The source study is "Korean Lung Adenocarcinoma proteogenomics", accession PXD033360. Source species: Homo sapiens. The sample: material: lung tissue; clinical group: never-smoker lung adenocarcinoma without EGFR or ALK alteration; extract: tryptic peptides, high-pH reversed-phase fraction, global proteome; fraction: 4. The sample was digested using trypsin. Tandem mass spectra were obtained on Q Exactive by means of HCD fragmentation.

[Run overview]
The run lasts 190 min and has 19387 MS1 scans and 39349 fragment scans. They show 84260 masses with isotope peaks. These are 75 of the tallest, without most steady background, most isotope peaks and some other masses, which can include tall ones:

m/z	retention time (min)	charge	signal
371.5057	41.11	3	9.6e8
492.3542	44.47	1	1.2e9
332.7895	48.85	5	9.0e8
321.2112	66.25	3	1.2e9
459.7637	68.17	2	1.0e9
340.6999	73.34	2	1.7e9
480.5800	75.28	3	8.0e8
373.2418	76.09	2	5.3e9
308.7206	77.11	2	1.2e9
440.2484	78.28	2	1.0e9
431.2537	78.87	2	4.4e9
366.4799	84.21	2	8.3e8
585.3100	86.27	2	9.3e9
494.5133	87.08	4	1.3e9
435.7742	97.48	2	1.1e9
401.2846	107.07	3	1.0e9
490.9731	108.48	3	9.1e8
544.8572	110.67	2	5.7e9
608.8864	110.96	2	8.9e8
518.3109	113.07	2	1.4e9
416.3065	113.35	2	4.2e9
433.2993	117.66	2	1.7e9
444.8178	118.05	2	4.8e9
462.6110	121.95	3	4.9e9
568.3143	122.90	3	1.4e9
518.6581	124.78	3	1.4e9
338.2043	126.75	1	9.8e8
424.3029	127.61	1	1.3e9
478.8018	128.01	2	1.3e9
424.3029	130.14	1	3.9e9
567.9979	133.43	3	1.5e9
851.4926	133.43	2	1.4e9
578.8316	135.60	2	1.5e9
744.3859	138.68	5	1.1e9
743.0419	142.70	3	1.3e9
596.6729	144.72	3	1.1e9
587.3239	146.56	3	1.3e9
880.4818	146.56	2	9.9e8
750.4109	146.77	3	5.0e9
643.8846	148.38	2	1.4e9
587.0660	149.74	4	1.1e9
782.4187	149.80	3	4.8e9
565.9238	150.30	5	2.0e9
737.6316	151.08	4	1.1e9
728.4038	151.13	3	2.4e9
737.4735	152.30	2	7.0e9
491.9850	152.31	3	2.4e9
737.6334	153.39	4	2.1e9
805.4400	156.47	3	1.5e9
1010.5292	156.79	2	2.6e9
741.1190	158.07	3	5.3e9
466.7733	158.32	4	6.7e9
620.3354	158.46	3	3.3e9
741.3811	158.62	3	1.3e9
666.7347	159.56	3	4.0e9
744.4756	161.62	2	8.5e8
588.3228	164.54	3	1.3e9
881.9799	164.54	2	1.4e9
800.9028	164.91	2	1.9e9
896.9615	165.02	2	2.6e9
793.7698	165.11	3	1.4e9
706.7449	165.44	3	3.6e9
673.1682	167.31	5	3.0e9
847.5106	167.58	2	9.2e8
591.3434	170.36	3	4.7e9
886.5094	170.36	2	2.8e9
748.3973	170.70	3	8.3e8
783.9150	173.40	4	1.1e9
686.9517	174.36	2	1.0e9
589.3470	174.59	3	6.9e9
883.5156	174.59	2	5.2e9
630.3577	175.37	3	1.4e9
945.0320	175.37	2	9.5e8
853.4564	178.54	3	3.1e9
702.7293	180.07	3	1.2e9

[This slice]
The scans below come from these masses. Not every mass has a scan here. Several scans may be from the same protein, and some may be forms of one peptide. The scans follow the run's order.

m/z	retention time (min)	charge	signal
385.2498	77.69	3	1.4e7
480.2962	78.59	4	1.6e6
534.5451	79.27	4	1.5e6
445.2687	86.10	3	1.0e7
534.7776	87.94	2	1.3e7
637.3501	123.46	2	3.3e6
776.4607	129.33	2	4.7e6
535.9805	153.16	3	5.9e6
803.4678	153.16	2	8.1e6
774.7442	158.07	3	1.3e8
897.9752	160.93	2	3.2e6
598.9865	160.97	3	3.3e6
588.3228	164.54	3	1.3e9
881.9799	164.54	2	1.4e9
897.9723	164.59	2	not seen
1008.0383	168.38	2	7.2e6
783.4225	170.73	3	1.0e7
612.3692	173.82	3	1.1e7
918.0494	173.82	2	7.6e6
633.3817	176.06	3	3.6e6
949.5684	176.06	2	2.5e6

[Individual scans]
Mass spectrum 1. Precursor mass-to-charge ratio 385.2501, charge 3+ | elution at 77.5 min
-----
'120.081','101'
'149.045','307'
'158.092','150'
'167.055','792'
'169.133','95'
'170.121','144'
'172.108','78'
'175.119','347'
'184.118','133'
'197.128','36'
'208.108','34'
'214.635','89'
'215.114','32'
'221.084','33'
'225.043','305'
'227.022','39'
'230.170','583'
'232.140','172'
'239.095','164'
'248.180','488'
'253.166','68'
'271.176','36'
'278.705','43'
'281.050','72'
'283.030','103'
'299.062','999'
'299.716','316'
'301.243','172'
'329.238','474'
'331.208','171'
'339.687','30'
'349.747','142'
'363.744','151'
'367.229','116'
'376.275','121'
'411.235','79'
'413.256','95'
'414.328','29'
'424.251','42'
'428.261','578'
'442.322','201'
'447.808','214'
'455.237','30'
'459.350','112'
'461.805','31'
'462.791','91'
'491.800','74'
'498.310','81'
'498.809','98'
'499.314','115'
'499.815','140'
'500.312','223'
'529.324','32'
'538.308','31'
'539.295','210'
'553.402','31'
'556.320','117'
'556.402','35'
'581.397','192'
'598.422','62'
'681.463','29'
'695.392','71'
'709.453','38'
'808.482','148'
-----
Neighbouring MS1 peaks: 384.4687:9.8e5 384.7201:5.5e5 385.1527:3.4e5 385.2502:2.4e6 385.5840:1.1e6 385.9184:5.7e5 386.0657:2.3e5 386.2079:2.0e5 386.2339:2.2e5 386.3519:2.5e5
Sequence: [TMT6plex]-VIRQPVGR [very strong, 99%]
What each peak is: y1-NH3 at 158.092, y1 at 175.119, y4++ at 214.635, y2-NH3 at 215.114, tag ion at 230.170, y2 at 232.140, b3++ at 299.716, a1 at 301.243, b1 at 329.238, y3 at 331.208, b4++ at 363.744, y4-NH3 at 411.235, y7++ at 413.256, a2 at 414.328, y4 at 428.261, b2 at 442.322, b6++ at 461.805, y5-NH3 at 539.295, y5 at 556.320, b3-NH3 at 581.397, b3 at 598.422, y6-NH3 at 695.392, b4-NH3 at 709.453, y7-NH3 at 808.482

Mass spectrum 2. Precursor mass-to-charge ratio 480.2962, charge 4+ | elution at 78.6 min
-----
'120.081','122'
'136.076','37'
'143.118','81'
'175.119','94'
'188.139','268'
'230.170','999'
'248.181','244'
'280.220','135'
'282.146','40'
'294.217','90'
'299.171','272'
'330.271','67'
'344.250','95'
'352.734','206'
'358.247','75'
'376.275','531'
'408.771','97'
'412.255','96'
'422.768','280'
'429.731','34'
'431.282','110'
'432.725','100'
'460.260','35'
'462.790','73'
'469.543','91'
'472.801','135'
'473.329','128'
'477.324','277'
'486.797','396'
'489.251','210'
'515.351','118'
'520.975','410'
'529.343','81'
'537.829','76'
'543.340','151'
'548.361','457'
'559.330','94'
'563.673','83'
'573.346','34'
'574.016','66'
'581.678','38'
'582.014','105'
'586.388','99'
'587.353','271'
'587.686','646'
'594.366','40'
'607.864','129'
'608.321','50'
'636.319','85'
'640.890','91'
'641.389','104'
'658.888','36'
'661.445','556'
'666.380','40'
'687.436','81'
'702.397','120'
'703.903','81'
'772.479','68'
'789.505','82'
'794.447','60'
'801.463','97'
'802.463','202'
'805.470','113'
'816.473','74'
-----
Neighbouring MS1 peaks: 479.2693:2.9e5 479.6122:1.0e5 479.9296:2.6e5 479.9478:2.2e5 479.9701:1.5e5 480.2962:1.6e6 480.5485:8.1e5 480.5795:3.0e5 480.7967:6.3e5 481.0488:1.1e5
Sequence: [TMT6plex]-K[TMT6plex]QEQLETARK[TMT6plex] [very strong, 99%]
What each peak is: tag ion at 230.170, b1++ at 294.217, y4++ at 352.734, b2++ at 358.247, y1 at 376.275, b3++ at 422.768, b4++ at 486.797, y2-NH3 at 515.351, y7++ at 537.829, b5++ at 543.340, y3-NH3 at 586.388, b6++ at 607.864, y9++ at 666.380, y4-NH3 at 687.436, y5-NH3 at 816.473

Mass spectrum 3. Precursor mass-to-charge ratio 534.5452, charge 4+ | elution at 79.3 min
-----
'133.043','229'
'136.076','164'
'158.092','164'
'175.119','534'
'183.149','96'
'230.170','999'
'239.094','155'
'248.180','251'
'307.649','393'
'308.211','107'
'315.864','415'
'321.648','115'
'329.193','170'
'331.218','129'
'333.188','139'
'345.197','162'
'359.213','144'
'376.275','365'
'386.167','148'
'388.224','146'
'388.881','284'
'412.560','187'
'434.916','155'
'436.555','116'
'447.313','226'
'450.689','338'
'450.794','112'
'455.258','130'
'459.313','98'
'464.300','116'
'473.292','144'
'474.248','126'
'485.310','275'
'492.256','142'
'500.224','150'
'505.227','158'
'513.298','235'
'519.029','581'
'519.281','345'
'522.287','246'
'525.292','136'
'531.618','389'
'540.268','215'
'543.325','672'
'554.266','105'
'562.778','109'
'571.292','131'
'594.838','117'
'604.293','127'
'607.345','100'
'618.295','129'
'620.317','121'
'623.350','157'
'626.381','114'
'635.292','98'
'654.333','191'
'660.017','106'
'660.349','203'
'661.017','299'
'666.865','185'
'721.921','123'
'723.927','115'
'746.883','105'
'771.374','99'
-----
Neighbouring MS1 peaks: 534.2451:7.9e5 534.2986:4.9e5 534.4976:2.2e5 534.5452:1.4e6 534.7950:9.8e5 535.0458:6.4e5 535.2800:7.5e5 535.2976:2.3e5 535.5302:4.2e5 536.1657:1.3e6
Sequence: [TMT6plex]-RGSLC[Carbamidomethyl]SGC[Carbamidomethyl]QK[TMT6plex]PITGR [very strong, 99%]
What each peak is: imm C(cam) at 133.043, y1-NH3 at 158.092, y1 at 175.119, tag ion at 230.170, y3 at 333.188, y6++ at 450.794, b7++ at 474.248, b3-NH3 at 513.298, b10+++ at 531.618, y5 at 543.325, b8++ at 554.266, y8++ at 594.838, b9++ at 618.295, y9++ at 623.350, b4-NH3 at 626.381, y10++ at 666.865, y11++ at 746.883

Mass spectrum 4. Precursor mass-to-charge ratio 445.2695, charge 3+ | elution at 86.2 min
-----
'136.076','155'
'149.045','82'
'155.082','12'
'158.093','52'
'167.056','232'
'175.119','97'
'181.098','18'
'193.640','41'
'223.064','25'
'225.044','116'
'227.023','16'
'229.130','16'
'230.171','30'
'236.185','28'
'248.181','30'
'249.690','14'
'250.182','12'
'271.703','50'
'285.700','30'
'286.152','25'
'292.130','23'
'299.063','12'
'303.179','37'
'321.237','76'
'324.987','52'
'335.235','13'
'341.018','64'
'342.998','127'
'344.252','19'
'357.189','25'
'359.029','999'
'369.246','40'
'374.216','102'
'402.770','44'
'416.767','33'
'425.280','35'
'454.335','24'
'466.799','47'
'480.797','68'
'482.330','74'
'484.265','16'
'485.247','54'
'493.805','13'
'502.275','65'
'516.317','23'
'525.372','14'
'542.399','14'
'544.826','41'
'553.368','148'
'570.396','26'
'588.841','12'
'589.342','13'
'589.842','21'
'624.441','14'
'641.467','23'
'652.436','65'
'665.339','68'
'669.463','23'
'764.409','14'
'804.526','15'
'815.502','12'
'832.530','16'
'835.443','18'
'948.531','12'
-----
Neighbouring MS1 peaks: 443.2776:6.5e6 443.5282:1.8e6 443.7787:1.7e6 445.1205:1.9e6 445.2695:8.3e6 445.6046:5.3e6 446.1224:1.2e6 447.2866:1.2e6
Sequence: [TMT6plex]-RLAVYQAGAR [very strong, 99%]
What each peak is: imm Y at 136.076, y1-NH3 at 158.093, y1 at 175.119, b1++ at 193.640, y2-NH3 at 229.130, tag ion at 230.171, b2++ at 250.182, b3++ at 285.700, y3-NH3 at 286.152, y3 at 303.179, b4++ at 335.235, y4-NH3 at 357.189, y4 at 374.216, b5++ at 416.767, b6++ at 480.797, b2-NH3 at 482.330, y5-NH3 at 485.247, y5 at 502.275, b7++ at 516.317, a3 at 542.399, b8++ at 544.826, b3-NH3 at 553.368, b3 at 570.396, a4 at 641.467, b4-NH3 at 652.436, y6 at 665.339, b4 at 669.463, y7 at 764.409, b5-NH3 at 815.502, b5 at 832.530, y8 at 835.443, y9 at 948.531

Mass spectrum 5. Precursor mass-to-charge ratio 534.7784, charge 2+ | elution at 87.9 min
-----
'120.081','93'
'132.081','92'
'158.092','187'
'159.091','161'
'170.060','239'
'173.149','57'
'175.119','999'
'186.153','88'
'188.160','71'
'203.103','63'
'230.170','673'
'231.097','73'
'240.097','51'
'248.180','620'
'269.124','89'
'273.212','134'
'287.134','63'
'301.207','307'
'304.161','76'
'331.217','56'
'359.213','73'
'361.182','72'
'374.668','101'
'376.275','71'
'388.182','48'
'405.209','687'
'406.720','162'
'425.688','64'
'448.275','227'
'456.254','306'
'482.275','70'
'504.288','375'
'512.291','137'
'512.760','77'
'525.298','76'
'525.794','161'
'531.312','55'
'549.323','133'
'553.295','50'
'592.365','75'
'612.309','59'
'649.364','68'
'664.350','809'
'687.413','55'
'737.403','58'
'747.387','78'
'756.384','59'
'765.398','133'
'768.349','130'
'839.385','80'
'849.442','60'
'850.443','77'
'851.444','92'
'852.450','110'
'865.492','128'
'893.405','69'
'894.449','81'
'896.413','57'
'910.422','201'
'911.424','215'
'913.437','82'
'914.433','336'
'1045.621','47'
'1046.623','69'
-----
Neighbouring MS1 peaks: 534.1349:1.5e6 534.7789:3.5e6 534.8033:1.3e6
Sequence: [TMT6plex]-AFTDTER [very strong, 99%]
What each peak is: imm F at 120.081, y1-NH3 at 158.092, y1 at 175.119, internal TE-CO at 203.103, tag ion at 230.170, internal TE at 231.097, a1 at 273.212, y2-NH3 at 287.134, b1 at 301.207, y2 at 304.161, y3-NH3 at 388.182, y3 at 405.209, b2 at 448.275, b3-H2O at 531.312, b3 at 549.323, b4 at 664.350, a5 at 737.403, b5-H2O at 747.387, b5 at 765.398, y6 at 768.349

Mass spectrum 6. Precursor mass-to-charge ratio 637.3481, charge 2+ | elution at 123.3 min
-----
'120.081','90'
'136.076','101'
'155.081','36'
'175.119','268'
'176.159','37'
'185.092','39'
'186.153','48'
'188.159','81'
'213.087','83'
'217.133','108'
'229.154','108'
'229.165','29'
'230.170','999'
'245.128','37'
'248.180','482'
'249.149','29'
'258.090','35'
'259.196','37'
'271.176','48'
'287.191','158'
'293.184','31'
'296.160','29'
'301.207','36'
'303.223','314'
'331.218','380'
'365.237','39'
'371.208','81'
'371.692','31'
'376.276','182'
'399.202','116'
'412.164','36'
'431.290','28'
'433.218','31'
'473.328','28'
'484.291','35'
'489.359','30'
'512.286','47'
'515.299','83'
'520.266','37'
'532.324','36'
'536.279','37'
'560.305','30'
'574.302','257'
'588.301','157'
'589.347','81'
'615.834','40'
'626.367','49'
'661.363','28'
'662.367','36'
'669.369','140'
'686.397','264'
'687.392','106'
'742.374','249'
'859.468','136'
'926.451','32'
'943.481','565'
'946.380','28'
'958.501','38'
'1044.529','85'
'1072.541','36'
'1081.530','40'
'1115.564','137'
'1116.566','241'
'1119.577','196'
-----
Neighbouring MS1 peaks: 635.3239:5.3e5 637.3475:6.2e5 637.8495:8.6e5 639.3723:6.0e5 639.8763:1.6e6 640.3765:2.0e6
Sequence: [TMT6plex]-TPC[Carbamidomethyl]PGPFLR [very strong, 98%]
What each peak is: imm F at 120.081, y1 at 175.119, tag ion at 230.170, y2-NH3 at 271.176, a1 at 303.223, b1 at 331.218, internal PGPF at 399.202, internal PC[Carbamidomethyl]PG at 412.164, internal PGPFL at 512.286, y4-NH3 at 515.299, y4 at 532.324, a3 at 560.305, b3 at 588.301, y5 at 589.347, y6-NH3 at 669.369, y6 at 686.397, b5 at 742.374, y8-NH3 at 926.451, y8 at 943.481

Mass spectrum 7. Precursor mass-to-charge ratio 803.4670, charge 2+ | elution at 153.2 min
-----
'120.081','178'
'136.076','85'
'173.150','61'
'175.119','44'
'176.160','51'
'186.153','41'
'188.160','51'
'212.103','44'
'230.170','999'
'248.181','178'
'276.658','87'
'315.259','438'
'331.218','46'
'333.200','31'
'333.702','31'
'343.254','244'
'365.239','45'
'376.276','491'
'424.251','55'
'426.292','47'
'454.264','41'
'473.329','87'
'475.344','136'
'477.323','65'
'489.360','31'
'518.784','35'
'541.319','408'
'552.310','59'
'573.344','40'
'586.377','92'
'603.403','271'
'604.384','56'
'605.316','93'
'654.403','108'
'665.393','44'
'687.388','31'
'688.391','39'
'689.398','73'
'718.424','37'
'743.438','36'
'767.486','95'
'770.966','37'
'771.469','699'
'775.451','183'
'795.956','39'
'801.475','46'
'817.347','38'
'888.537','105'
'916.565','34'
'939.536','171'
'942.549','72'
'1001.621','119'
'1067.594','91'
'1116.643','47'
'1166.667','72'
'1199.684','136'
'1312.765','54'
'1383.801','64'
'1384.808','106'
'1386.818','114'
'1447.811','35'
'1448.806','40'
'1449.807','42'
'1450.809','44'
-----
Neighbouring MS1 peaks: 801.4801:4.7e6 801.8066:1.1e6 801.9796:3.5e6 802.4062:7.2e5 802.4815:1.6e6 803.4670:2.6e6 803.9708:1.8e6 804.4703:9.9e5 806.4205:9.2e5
Sequence: [TMT6plex]-IM[Oxidation]DLLGDQVK[TMT6plex] [very strong, 99%]
What each peak is: tag ion at 230.170, a1 at 315.259, b1 at 343.254, y1 at 376.276, b2-CH4SO at 426.292, y2 at 475.344, b3-CH4SO at 541.319, y3-NH3 at 586.377, y3 at 603.403, b3 at 605.316, b4-CH4SO at 654.403, y4 at 718.424, b5-CH4SO at 767.486, parent-CH4SO++ at 771.469, y5 at 775.451, y6 at 888.537, b7-CH4SO at 939.536, y7 at 1001.621, b8-CH4SO at 1067.594, y8 at 1116.643, b9-CH4SO at 1166.667, y9-CH4SO at 1199.684

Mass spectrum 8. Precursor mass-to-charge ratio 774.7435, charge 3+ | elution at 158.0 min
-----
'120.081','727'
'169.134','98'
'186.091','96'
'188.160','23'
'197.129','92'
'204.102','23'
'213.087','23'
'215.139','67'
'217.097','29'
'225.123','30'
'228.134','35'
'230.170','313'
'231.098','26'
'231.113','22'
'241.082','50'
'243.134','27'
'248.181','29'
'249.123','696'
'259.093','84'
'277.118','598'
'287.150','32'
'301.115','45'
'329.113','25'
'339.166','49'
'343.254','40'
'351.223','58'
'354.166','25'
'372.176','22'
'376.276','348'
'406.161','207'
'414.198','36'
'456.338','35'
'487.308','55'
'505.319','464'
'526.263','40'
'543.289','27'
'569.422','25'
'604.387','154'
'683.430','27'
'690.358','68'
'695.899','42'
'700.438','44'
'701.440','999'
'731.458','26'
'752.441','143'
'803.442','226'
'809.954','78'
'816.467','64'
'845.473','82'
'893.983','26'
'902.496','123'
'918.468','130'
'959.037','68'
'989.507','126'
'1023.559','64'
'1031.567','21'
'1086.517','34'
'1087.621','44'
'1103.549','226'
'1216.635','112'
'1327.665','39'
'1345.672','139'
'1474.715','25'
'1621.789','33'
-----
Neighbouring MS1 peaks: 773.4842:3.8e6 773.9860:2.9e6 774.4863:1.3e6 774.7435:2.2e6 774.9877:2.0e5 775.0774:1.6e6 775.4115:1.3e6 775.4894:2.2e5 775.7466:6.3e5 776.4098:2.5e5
Sequence: FEELNADLFRGTLDPVEK[TMT6plex] [very strong, 99%]
What each peak is: imm F at 120.081, internal PV-CO at 169.134, internal PV at 197.129, internal DP at 213.087, internal TL at 215.139, internal EL-H2O at 225.123, internal LN at 228.134, tag ion at 230.170, internal EE-CO at 231.098, internal EE-H2O at 241.082, internal EL at 243.134, a2 at 249.123, internal EE at 259.093, b2 at 277.118, internal NAD at 301.115, y4++ at 351.223, internal EEL-H2O at 354.166, internal EEL at 372.176, y1 at 376.276, b3 at 406.161, internal LNAD at 414.198, y2-H2O at 487.308, y2 at 505.319, y3 at 604.387, y4-H2O at 683.430, y10++ at 695.899, y4 at 701.440, y11++ at 752.441, y12++ at 809.954, y5 at 816.467, y13++ at 845.473, y14-NH3++ at 893.983, y14++ at 902.496, y15++ at 959.037, y16++ at 1023.559, y8 at 1087.621, b14 at 1621.789

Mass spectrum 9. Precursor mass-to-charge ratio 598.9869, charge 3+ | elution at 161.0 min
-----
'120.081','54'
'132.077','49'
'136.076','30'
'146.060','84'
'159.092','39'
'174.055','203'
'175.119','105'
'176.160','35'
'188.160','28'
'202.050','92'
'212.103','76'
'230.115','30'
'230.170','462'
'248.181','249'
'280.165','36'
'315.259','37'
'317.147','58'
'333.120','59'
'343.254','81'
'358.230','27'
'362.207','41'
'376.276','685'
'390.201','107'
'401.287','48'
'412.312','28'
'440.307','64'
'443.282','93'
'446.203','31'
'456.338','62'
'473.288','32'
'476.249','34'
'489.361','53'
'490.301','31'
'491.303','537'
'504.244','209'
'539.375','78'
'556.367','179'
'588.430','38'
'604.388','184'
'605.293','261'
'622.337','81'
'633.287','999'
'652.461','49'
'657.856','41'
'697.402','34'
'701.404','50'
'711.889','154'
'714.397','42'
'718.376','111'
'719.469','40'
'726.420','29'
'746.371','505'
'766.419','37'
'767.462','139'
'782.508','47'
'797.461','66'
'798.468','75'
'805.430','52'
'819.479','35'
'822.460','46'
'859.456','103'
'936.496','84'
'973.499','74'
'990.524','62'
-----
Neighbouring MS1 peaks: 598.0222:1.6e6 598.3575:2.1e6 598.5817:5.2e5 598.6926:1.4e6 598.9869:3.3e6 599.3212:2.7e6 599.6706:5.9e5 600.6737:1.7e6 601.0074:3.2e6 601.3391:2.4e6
Sequence: [TMT6plex]-C[Carbamidomethyl]NEIINW[Dioxidation]LDK[TMT6plex] [strong, 90%]
What each peak is: imm W at 159.092, tag ion at 230.170, internal NW[Dioxidation] at 333.120, a1 at 362.207, y1 at 376.276, b1 at 390.201, internal INW[Dioxidation] at 446.203, y2-H2O at 473.288, a2 at 476.249, y2 at 491.303, b2 at 504.244, y3 at 604.388, a3 at 605.293, b3 at 633.287, a4 at 718.376, b4 at 746.371, y4-NH3 at 805.430, y4 at 822.460, b5 at 859.456, y5 at 936.496, b6 at 973.499

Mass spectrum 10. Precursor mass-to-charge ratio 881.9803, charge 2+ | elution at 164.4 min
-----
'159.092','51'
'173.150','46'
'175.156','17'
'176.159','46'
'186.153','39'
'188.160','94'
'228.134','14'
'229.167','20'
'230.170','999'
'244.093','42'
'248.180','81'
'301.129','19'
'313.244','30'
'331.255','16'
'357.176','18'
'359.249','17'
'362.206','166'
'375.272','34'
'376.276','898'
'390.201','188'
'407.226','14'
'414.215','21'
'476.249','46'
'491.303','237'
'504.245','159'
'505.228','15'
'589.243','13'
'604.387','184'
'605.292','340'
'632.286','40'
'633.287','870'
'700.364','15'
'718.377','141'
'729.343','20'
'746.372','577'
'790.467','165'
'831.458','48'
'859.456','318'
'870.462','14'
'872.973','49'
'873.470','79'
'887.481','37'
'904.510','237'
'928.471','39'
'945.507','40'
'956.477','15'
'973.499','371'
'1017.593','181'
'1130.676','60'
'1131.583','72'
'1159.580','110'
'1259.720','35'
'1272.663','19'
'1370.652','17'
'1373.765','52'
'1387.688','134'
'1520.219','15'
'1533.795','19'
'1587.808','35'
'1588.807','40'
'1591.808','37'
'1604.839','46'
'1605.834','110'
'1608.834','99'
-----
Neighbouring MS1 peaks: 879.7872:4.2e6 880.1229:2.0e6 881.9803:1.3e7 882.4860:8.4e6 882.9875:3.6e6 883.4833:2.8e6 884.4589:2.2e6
Relative to scan 9, this peptide measures about 31.99 Da lighter. Shared peaks include scan 9's b2, b3, b4, b5, b6, y1, y2 and y3. Moved by the same mass: scan 9's y4 to 790.467, y5 to 904.510.
Sequence: [TMT6plex]-C[Carbamidomethyl]NEIINWLDK[TMT6plex] [very strong, 99%]
What each peak is: imm W at 159.092, internal IN at 228.134, tag ion at 230.170, internal NE at 244.093, internal NW at 301.129, internal NEI at 357.176, y1-NH3 at 359.249, a1 at 362.206, y1 at 376.276, b1 at 390.201, internal INW at 414.215, a2 at 476.249, y2 at 491.303, b2 at 504.245, y3 at 604.387, a3 at 605.292, b3 at 633.287, a4 at 718.377, b4-NH3 at 729.343, b4 at 746.372, y4 at 790.467, a5 at 831.458, b5 at 859.456, parent-H2O++ at 872.973, parent-NH3++ at 873.470, y5-NH3 at 887.481, y5 at 904.510, a6 at 945.507, b6-NH3 at 956.477, b6 at 973.499, y6 at 1017.593, y7 at 1130.676, a7 at 1131.583, b7 at 1159.580, y8 at 1259.720, b8 at 1272.663, b9-NH3 at 1370.652, y9 at 1373.765, b9 at 1387.688

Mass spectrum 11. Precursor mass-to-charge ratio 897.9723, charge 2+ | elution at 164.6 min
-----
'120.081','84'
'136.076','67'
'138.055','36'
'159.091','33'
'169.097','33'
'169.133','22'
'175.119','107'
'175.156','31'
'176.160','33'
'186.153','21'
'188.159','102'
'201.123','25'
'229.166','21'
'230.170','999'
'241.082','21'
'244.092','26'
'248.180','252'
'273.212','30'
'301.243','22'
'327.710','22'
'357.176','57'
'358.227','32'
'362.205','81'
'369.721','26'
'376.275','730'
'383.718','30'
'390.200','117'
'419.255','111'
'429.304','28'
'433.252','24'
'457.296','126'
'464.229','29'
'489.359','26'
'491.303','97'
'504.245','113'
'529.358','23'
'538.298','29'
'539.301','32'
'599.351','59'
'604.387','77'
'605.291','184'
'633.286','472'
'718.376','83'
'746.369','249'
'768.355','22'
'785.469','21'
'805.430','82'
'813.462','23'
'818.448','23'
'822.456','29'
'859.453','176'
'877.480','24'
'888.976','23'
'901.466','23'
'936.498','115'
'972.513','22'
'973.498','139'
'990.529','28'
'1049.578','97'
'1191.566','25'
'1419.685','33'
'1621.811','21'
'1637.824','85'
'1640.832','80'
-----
Same neutral mass as scan 9, in a different charge state, but 4 min later. Recurring here: scan 9's b4, b5, b6, y1, y2, y3, y4 and y5.
Sequence: [TMT6plex]-C[Carbamidomethyl]NEIINW[Dioxidation]LDK[TMT6plex] [strong, 90%]
What each peak is: imm W at 159.091, tag ion at 230.170, internal NE at 244.092, internal NEI at 357.176, a1 at 362.205, y1 at 376.275, b1 at 390.200, y2 at 491.303, b2 at 504.245, y3 at 604.387, a3 at 605.291, b3 at 633.286, a4 at 718.376, b4 at 746.369, y4-NH3 at 805.430, y4 at 822.456, b5 at 859.453, parent-H2O++ at 888.976, y5 at 936.498, b6 at 973.498, y6 at 1049.578, b7 at 1191.566, b9 at 1419.685

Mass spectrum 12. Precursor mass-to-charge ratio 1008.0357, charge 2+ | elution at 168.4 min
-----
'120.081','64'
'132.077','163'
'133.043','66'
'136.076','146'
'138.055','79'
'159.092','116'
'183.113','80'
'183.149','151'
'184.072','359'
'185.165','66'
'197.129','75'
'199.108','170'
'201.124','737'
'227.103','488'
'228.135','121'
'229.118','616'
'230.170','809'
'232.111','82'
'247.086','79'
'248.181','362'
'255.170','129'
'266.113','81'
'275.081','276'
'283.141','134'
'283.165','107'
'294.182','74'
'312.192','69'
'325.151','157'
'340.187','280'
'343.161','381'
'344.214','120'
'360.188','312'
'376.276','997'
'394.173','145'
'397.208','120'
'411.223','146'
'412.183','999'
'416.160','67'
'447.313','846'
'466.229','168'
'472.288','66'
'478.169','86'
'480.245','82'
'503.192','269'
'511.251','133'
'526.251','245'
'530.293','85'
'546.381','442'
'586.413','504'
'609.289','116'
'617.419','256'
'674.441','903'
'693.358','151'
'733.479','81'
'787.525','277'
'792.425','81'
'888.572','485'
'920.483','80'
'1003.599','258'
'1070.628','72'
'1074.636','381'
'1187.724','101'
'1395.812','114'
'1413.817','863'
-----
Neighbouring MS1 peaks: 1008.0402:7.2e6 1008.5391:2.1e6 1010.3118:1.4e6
Sequence: DLNC[Carbamidomethyl]VPEIADTLGAVAK[TMT6plex] [very strong, 99%]
What each peak is: imm C(cam) at 133.043, internal VP at 197.129, internal PE-CO at 199.108, a2 at 201.124, internal PE at 227.103, internal LN at 228.135, b2 at 229.118, tag ion at 230.170, internal NC[Carbamidomethyl]-CO at 247.086, internal NC[Carbamidomethyl] at 275.081, b3-H2O at 325.151, internal PEI at 340.187, b3 at 343.161, y1 at 376.276, internal PEIA at 411.223, y2 at 447.313, b4 at 503.192, internal PEIAD at 526.251, y3 at 546.381, y4 at 617.419, y5 at 674.441, y6 at 787.525, y7 at 888.572, y8 at 1003.599, y9 at 1074.636, y10 at 1187.724, y12-H2O at 1395.812, y12 at 1413.817

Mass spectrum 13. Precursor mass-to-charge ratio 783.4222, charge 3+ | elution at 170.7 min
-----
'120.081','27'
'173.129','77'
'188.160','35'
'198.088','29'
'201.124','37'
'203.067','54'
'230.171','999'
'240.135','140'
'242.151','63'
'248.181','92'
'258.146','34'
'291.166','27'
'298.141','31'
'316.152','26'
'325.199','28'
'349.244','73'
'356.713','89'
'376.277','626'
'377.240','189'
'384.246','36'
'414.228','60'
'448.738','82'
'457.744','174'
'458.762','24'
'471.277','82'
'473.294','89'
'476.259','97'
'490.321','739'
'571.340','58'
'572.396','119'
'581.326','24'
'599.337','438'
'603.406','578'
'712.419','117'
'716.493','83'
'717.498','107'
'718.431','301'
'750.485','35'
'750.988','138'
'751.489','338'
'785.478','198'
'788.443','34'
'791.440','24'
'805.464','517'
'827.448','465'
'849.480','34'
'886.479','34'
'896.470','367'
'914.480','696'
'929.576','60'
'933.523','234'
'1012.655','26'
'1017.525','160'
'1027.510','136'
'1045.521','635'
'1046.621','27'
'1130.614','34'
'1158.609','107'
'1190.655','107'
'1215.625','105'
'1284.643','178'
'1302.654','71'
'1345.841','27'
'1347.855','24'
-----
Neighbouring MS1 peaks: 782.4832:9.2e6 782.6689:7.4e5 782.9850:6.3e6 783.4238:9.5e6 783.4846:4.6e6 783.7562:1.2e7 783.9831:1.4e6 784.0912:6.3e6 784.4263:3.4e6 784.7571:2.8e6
Sequence: [TMT6plex]-PGSQLDSMLGSLQSDLNK[TMT6plex] [very strong, 99%]
What each peak is: internal SL-CO at 173.129, internal SL at 201.124, internal DS at 203.067, tag ion at 230.171, internal LGS-H2O at 240.135, internal QL at 242.151, internal LGS at 258.146, internal LDS-H2O at 298.141, internal LDS at 316.152, y1 at 376.277, b2 at 384.246, b3 at 471.277, y2-NH3 at 473.294, y2 at 490.321, a4 at 571.340, b4-H2O at 581.326, b4 at 599.337, y3 at 603.406, b5 at 712.419, y4 at 718.431, y5-NH3 at 788.443, y5 at 805.464, b6 at 827.448, b7-H2O at 896.470, b7 at 914.480, y6 at 933.523, a8 at 1017.525, b8-H2O at 1027.510, b8 at 1045.521, a9 at 1130.614, b9 at 1158.609, y9 at 1190.655, b10 at 1215.625, b11-H2O at 1284.643, b11 at 1302.654

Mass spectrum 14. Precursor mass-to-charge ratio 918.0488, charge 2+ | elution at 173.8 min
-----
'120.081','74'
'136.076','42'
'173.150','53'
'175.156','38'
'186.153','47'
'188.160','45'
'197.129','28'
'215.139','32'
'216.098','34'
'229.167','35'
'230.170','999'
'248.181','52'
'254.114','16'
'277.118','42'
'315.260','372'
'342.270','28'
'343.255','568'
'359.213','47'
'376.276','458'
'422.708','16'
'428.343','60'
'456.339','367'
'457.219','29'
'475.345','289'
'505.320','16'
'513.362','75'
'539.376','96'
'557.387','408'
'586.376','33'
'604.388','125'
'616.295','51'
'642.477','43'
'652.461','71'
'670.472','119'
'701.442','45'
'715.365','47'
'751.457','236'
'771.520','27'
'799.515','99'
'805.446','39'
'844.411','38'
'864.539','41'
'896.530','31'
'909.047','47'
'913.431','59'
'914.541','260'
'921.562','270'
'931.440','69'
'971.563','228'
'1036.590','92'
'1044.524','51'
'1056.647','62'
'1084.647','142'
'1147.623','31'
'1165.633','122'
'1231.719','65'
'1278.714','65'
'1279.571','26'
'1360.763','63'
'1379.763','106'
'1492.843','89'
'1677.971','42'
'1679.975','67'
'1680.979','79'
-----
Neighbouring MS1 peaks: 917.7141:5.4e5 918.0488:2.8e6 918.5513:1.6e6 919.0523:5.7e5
Sequence: [TMT6plex]-ILTIEDGIFEVK[TMT6plex] [very strong, 99%]
What each peak is: imm F at 120.081, internal LT-H2O at 197.129, internal LT at 215.139, tag ion at 230.170, internal FE at 277.118, a1 at 315.260, b1 at 343.255, y1 at 376.276, a2 at 428.343, b2 at 456.339, y2 at 475.345, b3-H2O at 539.376, b3 at 557.387, y3-H2O at 586.376, y3 at 604.388, a4 at 642.477, b4-H2O at 652.461, b4 at 670.472, y4 at 751.457, a5 at 771.520, b5 at 799.515, y5 at 864.539, b6-H2O at 896.530, parent-H2O++ at 909.047, b6 at 914.541, y6 at 921.562, b7 at 971.563, y7 at 1036.590, a8 at 1056.647, b8 at 1084.647, y8-H2O at 1147.623, y8 at 1165.633, b9 at 1231.719, y9 at 1278.714, b10 at 1360.763, y10 at 1379.763, y11 at 1492.843

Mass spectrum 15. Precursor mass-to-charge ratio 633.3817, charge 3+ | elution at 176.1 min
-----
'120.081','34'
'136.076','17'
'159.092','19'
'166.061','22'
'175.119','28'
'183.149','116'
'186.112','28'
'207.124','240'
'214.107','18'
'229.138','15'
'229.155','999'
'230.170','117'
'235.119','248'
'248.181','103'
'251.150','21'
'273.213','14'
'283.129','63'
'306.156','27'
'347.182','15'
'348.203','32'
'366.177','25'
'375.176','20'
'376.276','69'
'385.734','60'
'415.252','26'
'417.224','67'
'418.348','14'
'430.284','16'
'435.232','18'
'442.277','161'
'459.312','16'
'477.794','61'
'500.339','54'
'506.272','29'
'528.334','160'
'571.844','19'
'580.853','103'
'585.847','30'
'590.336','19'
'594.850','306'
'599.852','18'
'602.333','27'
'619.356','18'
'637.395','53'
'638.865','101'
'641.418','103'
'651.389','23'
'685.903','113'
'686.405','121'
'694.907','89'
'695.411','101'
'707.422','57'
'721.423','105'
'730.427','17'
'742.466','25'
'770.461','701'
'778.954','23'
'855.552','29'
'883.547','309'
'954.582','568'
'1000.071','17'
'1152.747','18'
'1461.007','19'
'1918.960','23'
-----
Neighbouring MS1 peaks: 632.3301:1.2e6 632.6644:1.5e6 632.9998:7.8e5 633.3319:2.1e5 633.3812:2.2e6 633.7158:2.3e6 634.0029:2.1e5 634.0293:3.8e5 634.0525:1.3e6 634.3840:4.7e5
Sequence: [TMT6plex]-ANLLEIAPHLSAPLPI [very strong, 99%]
What each peak is: internal PH-CO at 207.124, y2 at 229.155, tag ion at 230.170, internal PH at 235.119, internal HL at 251.150, a1 at 273.213, internal APH at 306.156, internal PHL at 348.203, b2 at 415.252, internal PHLS at 435.232, a3 at 500.339, internal PHLSA at 506.272, b3 at 528.334, b9-H2O++ at 585.847, b9++ at 594.850, b4 at 641.418, b10++ at 651.389, y13++ at 685.903, y13++ isotope at 686.405, b11++ at 694.907, b11++ isotope at 695.411, b12-H2O++ at 721.423, b12++ at 730.427, a5 at 742.466, b5 at 770.461, b13++ at 778.954, a6 at 855.552, b6 at 883.547, b7 at 954.582

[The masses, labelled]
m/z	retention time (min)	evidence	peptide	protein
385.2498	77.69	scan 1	[TMT6plex]-VIRQPVGR	MAOA
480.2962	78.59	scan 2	[TMT6plex]-K[TMT6plex]QEQLETARK[TMT6plex]	GPD2
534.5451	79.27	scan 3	[TMT6plex]-RGSLC[Carbamidomethyl]SGC[Carbamidomethyl]QK[TMT6plex]PITGR	PXN
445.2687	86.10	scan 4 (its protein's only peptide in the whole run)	[TMT6plex]-RLAVYQAGAR	APOE (rests on one peptide)
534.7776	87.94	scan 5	[TMT6plex]-AFTDTER	HSPA8 (or a close relative)
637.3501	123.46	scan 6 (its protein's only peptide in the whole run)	[TMT6plex]-TPC[Carbamidomethyl]PGPFLR	ACSS2 (rests on one peptide)
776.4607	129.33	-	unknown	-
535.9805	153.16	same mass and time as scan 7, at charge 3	[TMT6plex]-IM[Oxidation]DLLGDQVK[TMT6plex]	MAOA
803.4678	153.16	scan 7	[TMT6plex]-IM[Oxidation]DLLGDQVK[TMT6plex]	MAOA
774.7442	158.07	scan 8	FEELNADLFRGTLDPVEK[TMT6plex]	HSPA8
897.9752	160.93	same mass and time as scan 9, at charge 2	[TMT6plex]-C[Carbamidomethyl]NEIINW[Dioxidation]LDK[TMT6plex]	HSPA8
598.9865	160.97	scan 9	[TMT6plex]-C[Carbamidomethyl]NEIINW[Dioxidation]LDK[TMT6plex]	HSPA8
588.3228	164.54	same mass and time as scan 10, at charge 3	[TMT6plex]-C[Carbamidomethyl]NEIINWLDK[TMT6plex]	HSPA8
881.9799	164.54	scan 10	[TMT6plex]-C[Carbamidomethyl]NEIINWLDK[TMT6plex]	HSPA8
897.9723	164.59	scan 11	[TMT6plex]-C[Carbamidomethyl]NEIINW[Dioxidation]LDK[TMT6plex]	HSPA8
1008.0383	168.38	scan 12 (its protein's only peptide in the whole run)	DLNC[Carbamidomethyl]VPEIADTLGAVAK[TMT6plex]	PRMT5 (rests on one peptide)
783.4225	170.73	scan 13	[TMT6plex]-PGSQLDSMLGSLQSDLNK[TMT6plex]	PXN
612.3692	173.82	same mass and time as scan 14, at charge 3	[TMT6plex]-ILTIEDGIFEVK[TMT6plex]	HSPA8 (or a close relative)
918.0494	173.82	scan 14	[TMT6plex]-ILTIEDGIFEVK[TMT6plex]	HSPA8 (or a close relative)
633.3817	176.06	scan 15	[TMT6plex]-ANLLEIAPHLSAPLPI	GPD2
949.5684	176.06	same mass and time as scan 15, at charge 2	[TMT6plex]-ANLLEIAPHLSAPLPI	GPD2

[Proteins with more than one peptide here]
- Scans 1 and 7: 2 peptides of Amine oxidase [flavin-containing] A (MAOA, P21397). These scans cover residues 230-239 and 422-429 of its 527 residues.
- Scans 2 and 15: 2 peptides of Glycerol-3-phosphate dehydrogenase, mitochondrial (GPD2, P43304). These scans cover residues 145-160 and 588-597 of its 727 residues.
- Scans 3 and 13: 2 peptides of Paxillin (PXN, P49023). These scans cover residues 330-347 and 531-545 of its 591 residues.
- Scans 5, 8, 9, 10, 11 and 14: 4 peptides of Heat shock cognate 71 kDa protein (HSPA8, P11142). These scans cover residues 43-49, 209-220, 302-319 and 574-583 of its 646 residues. 2 of the peptides could also come from a close relative.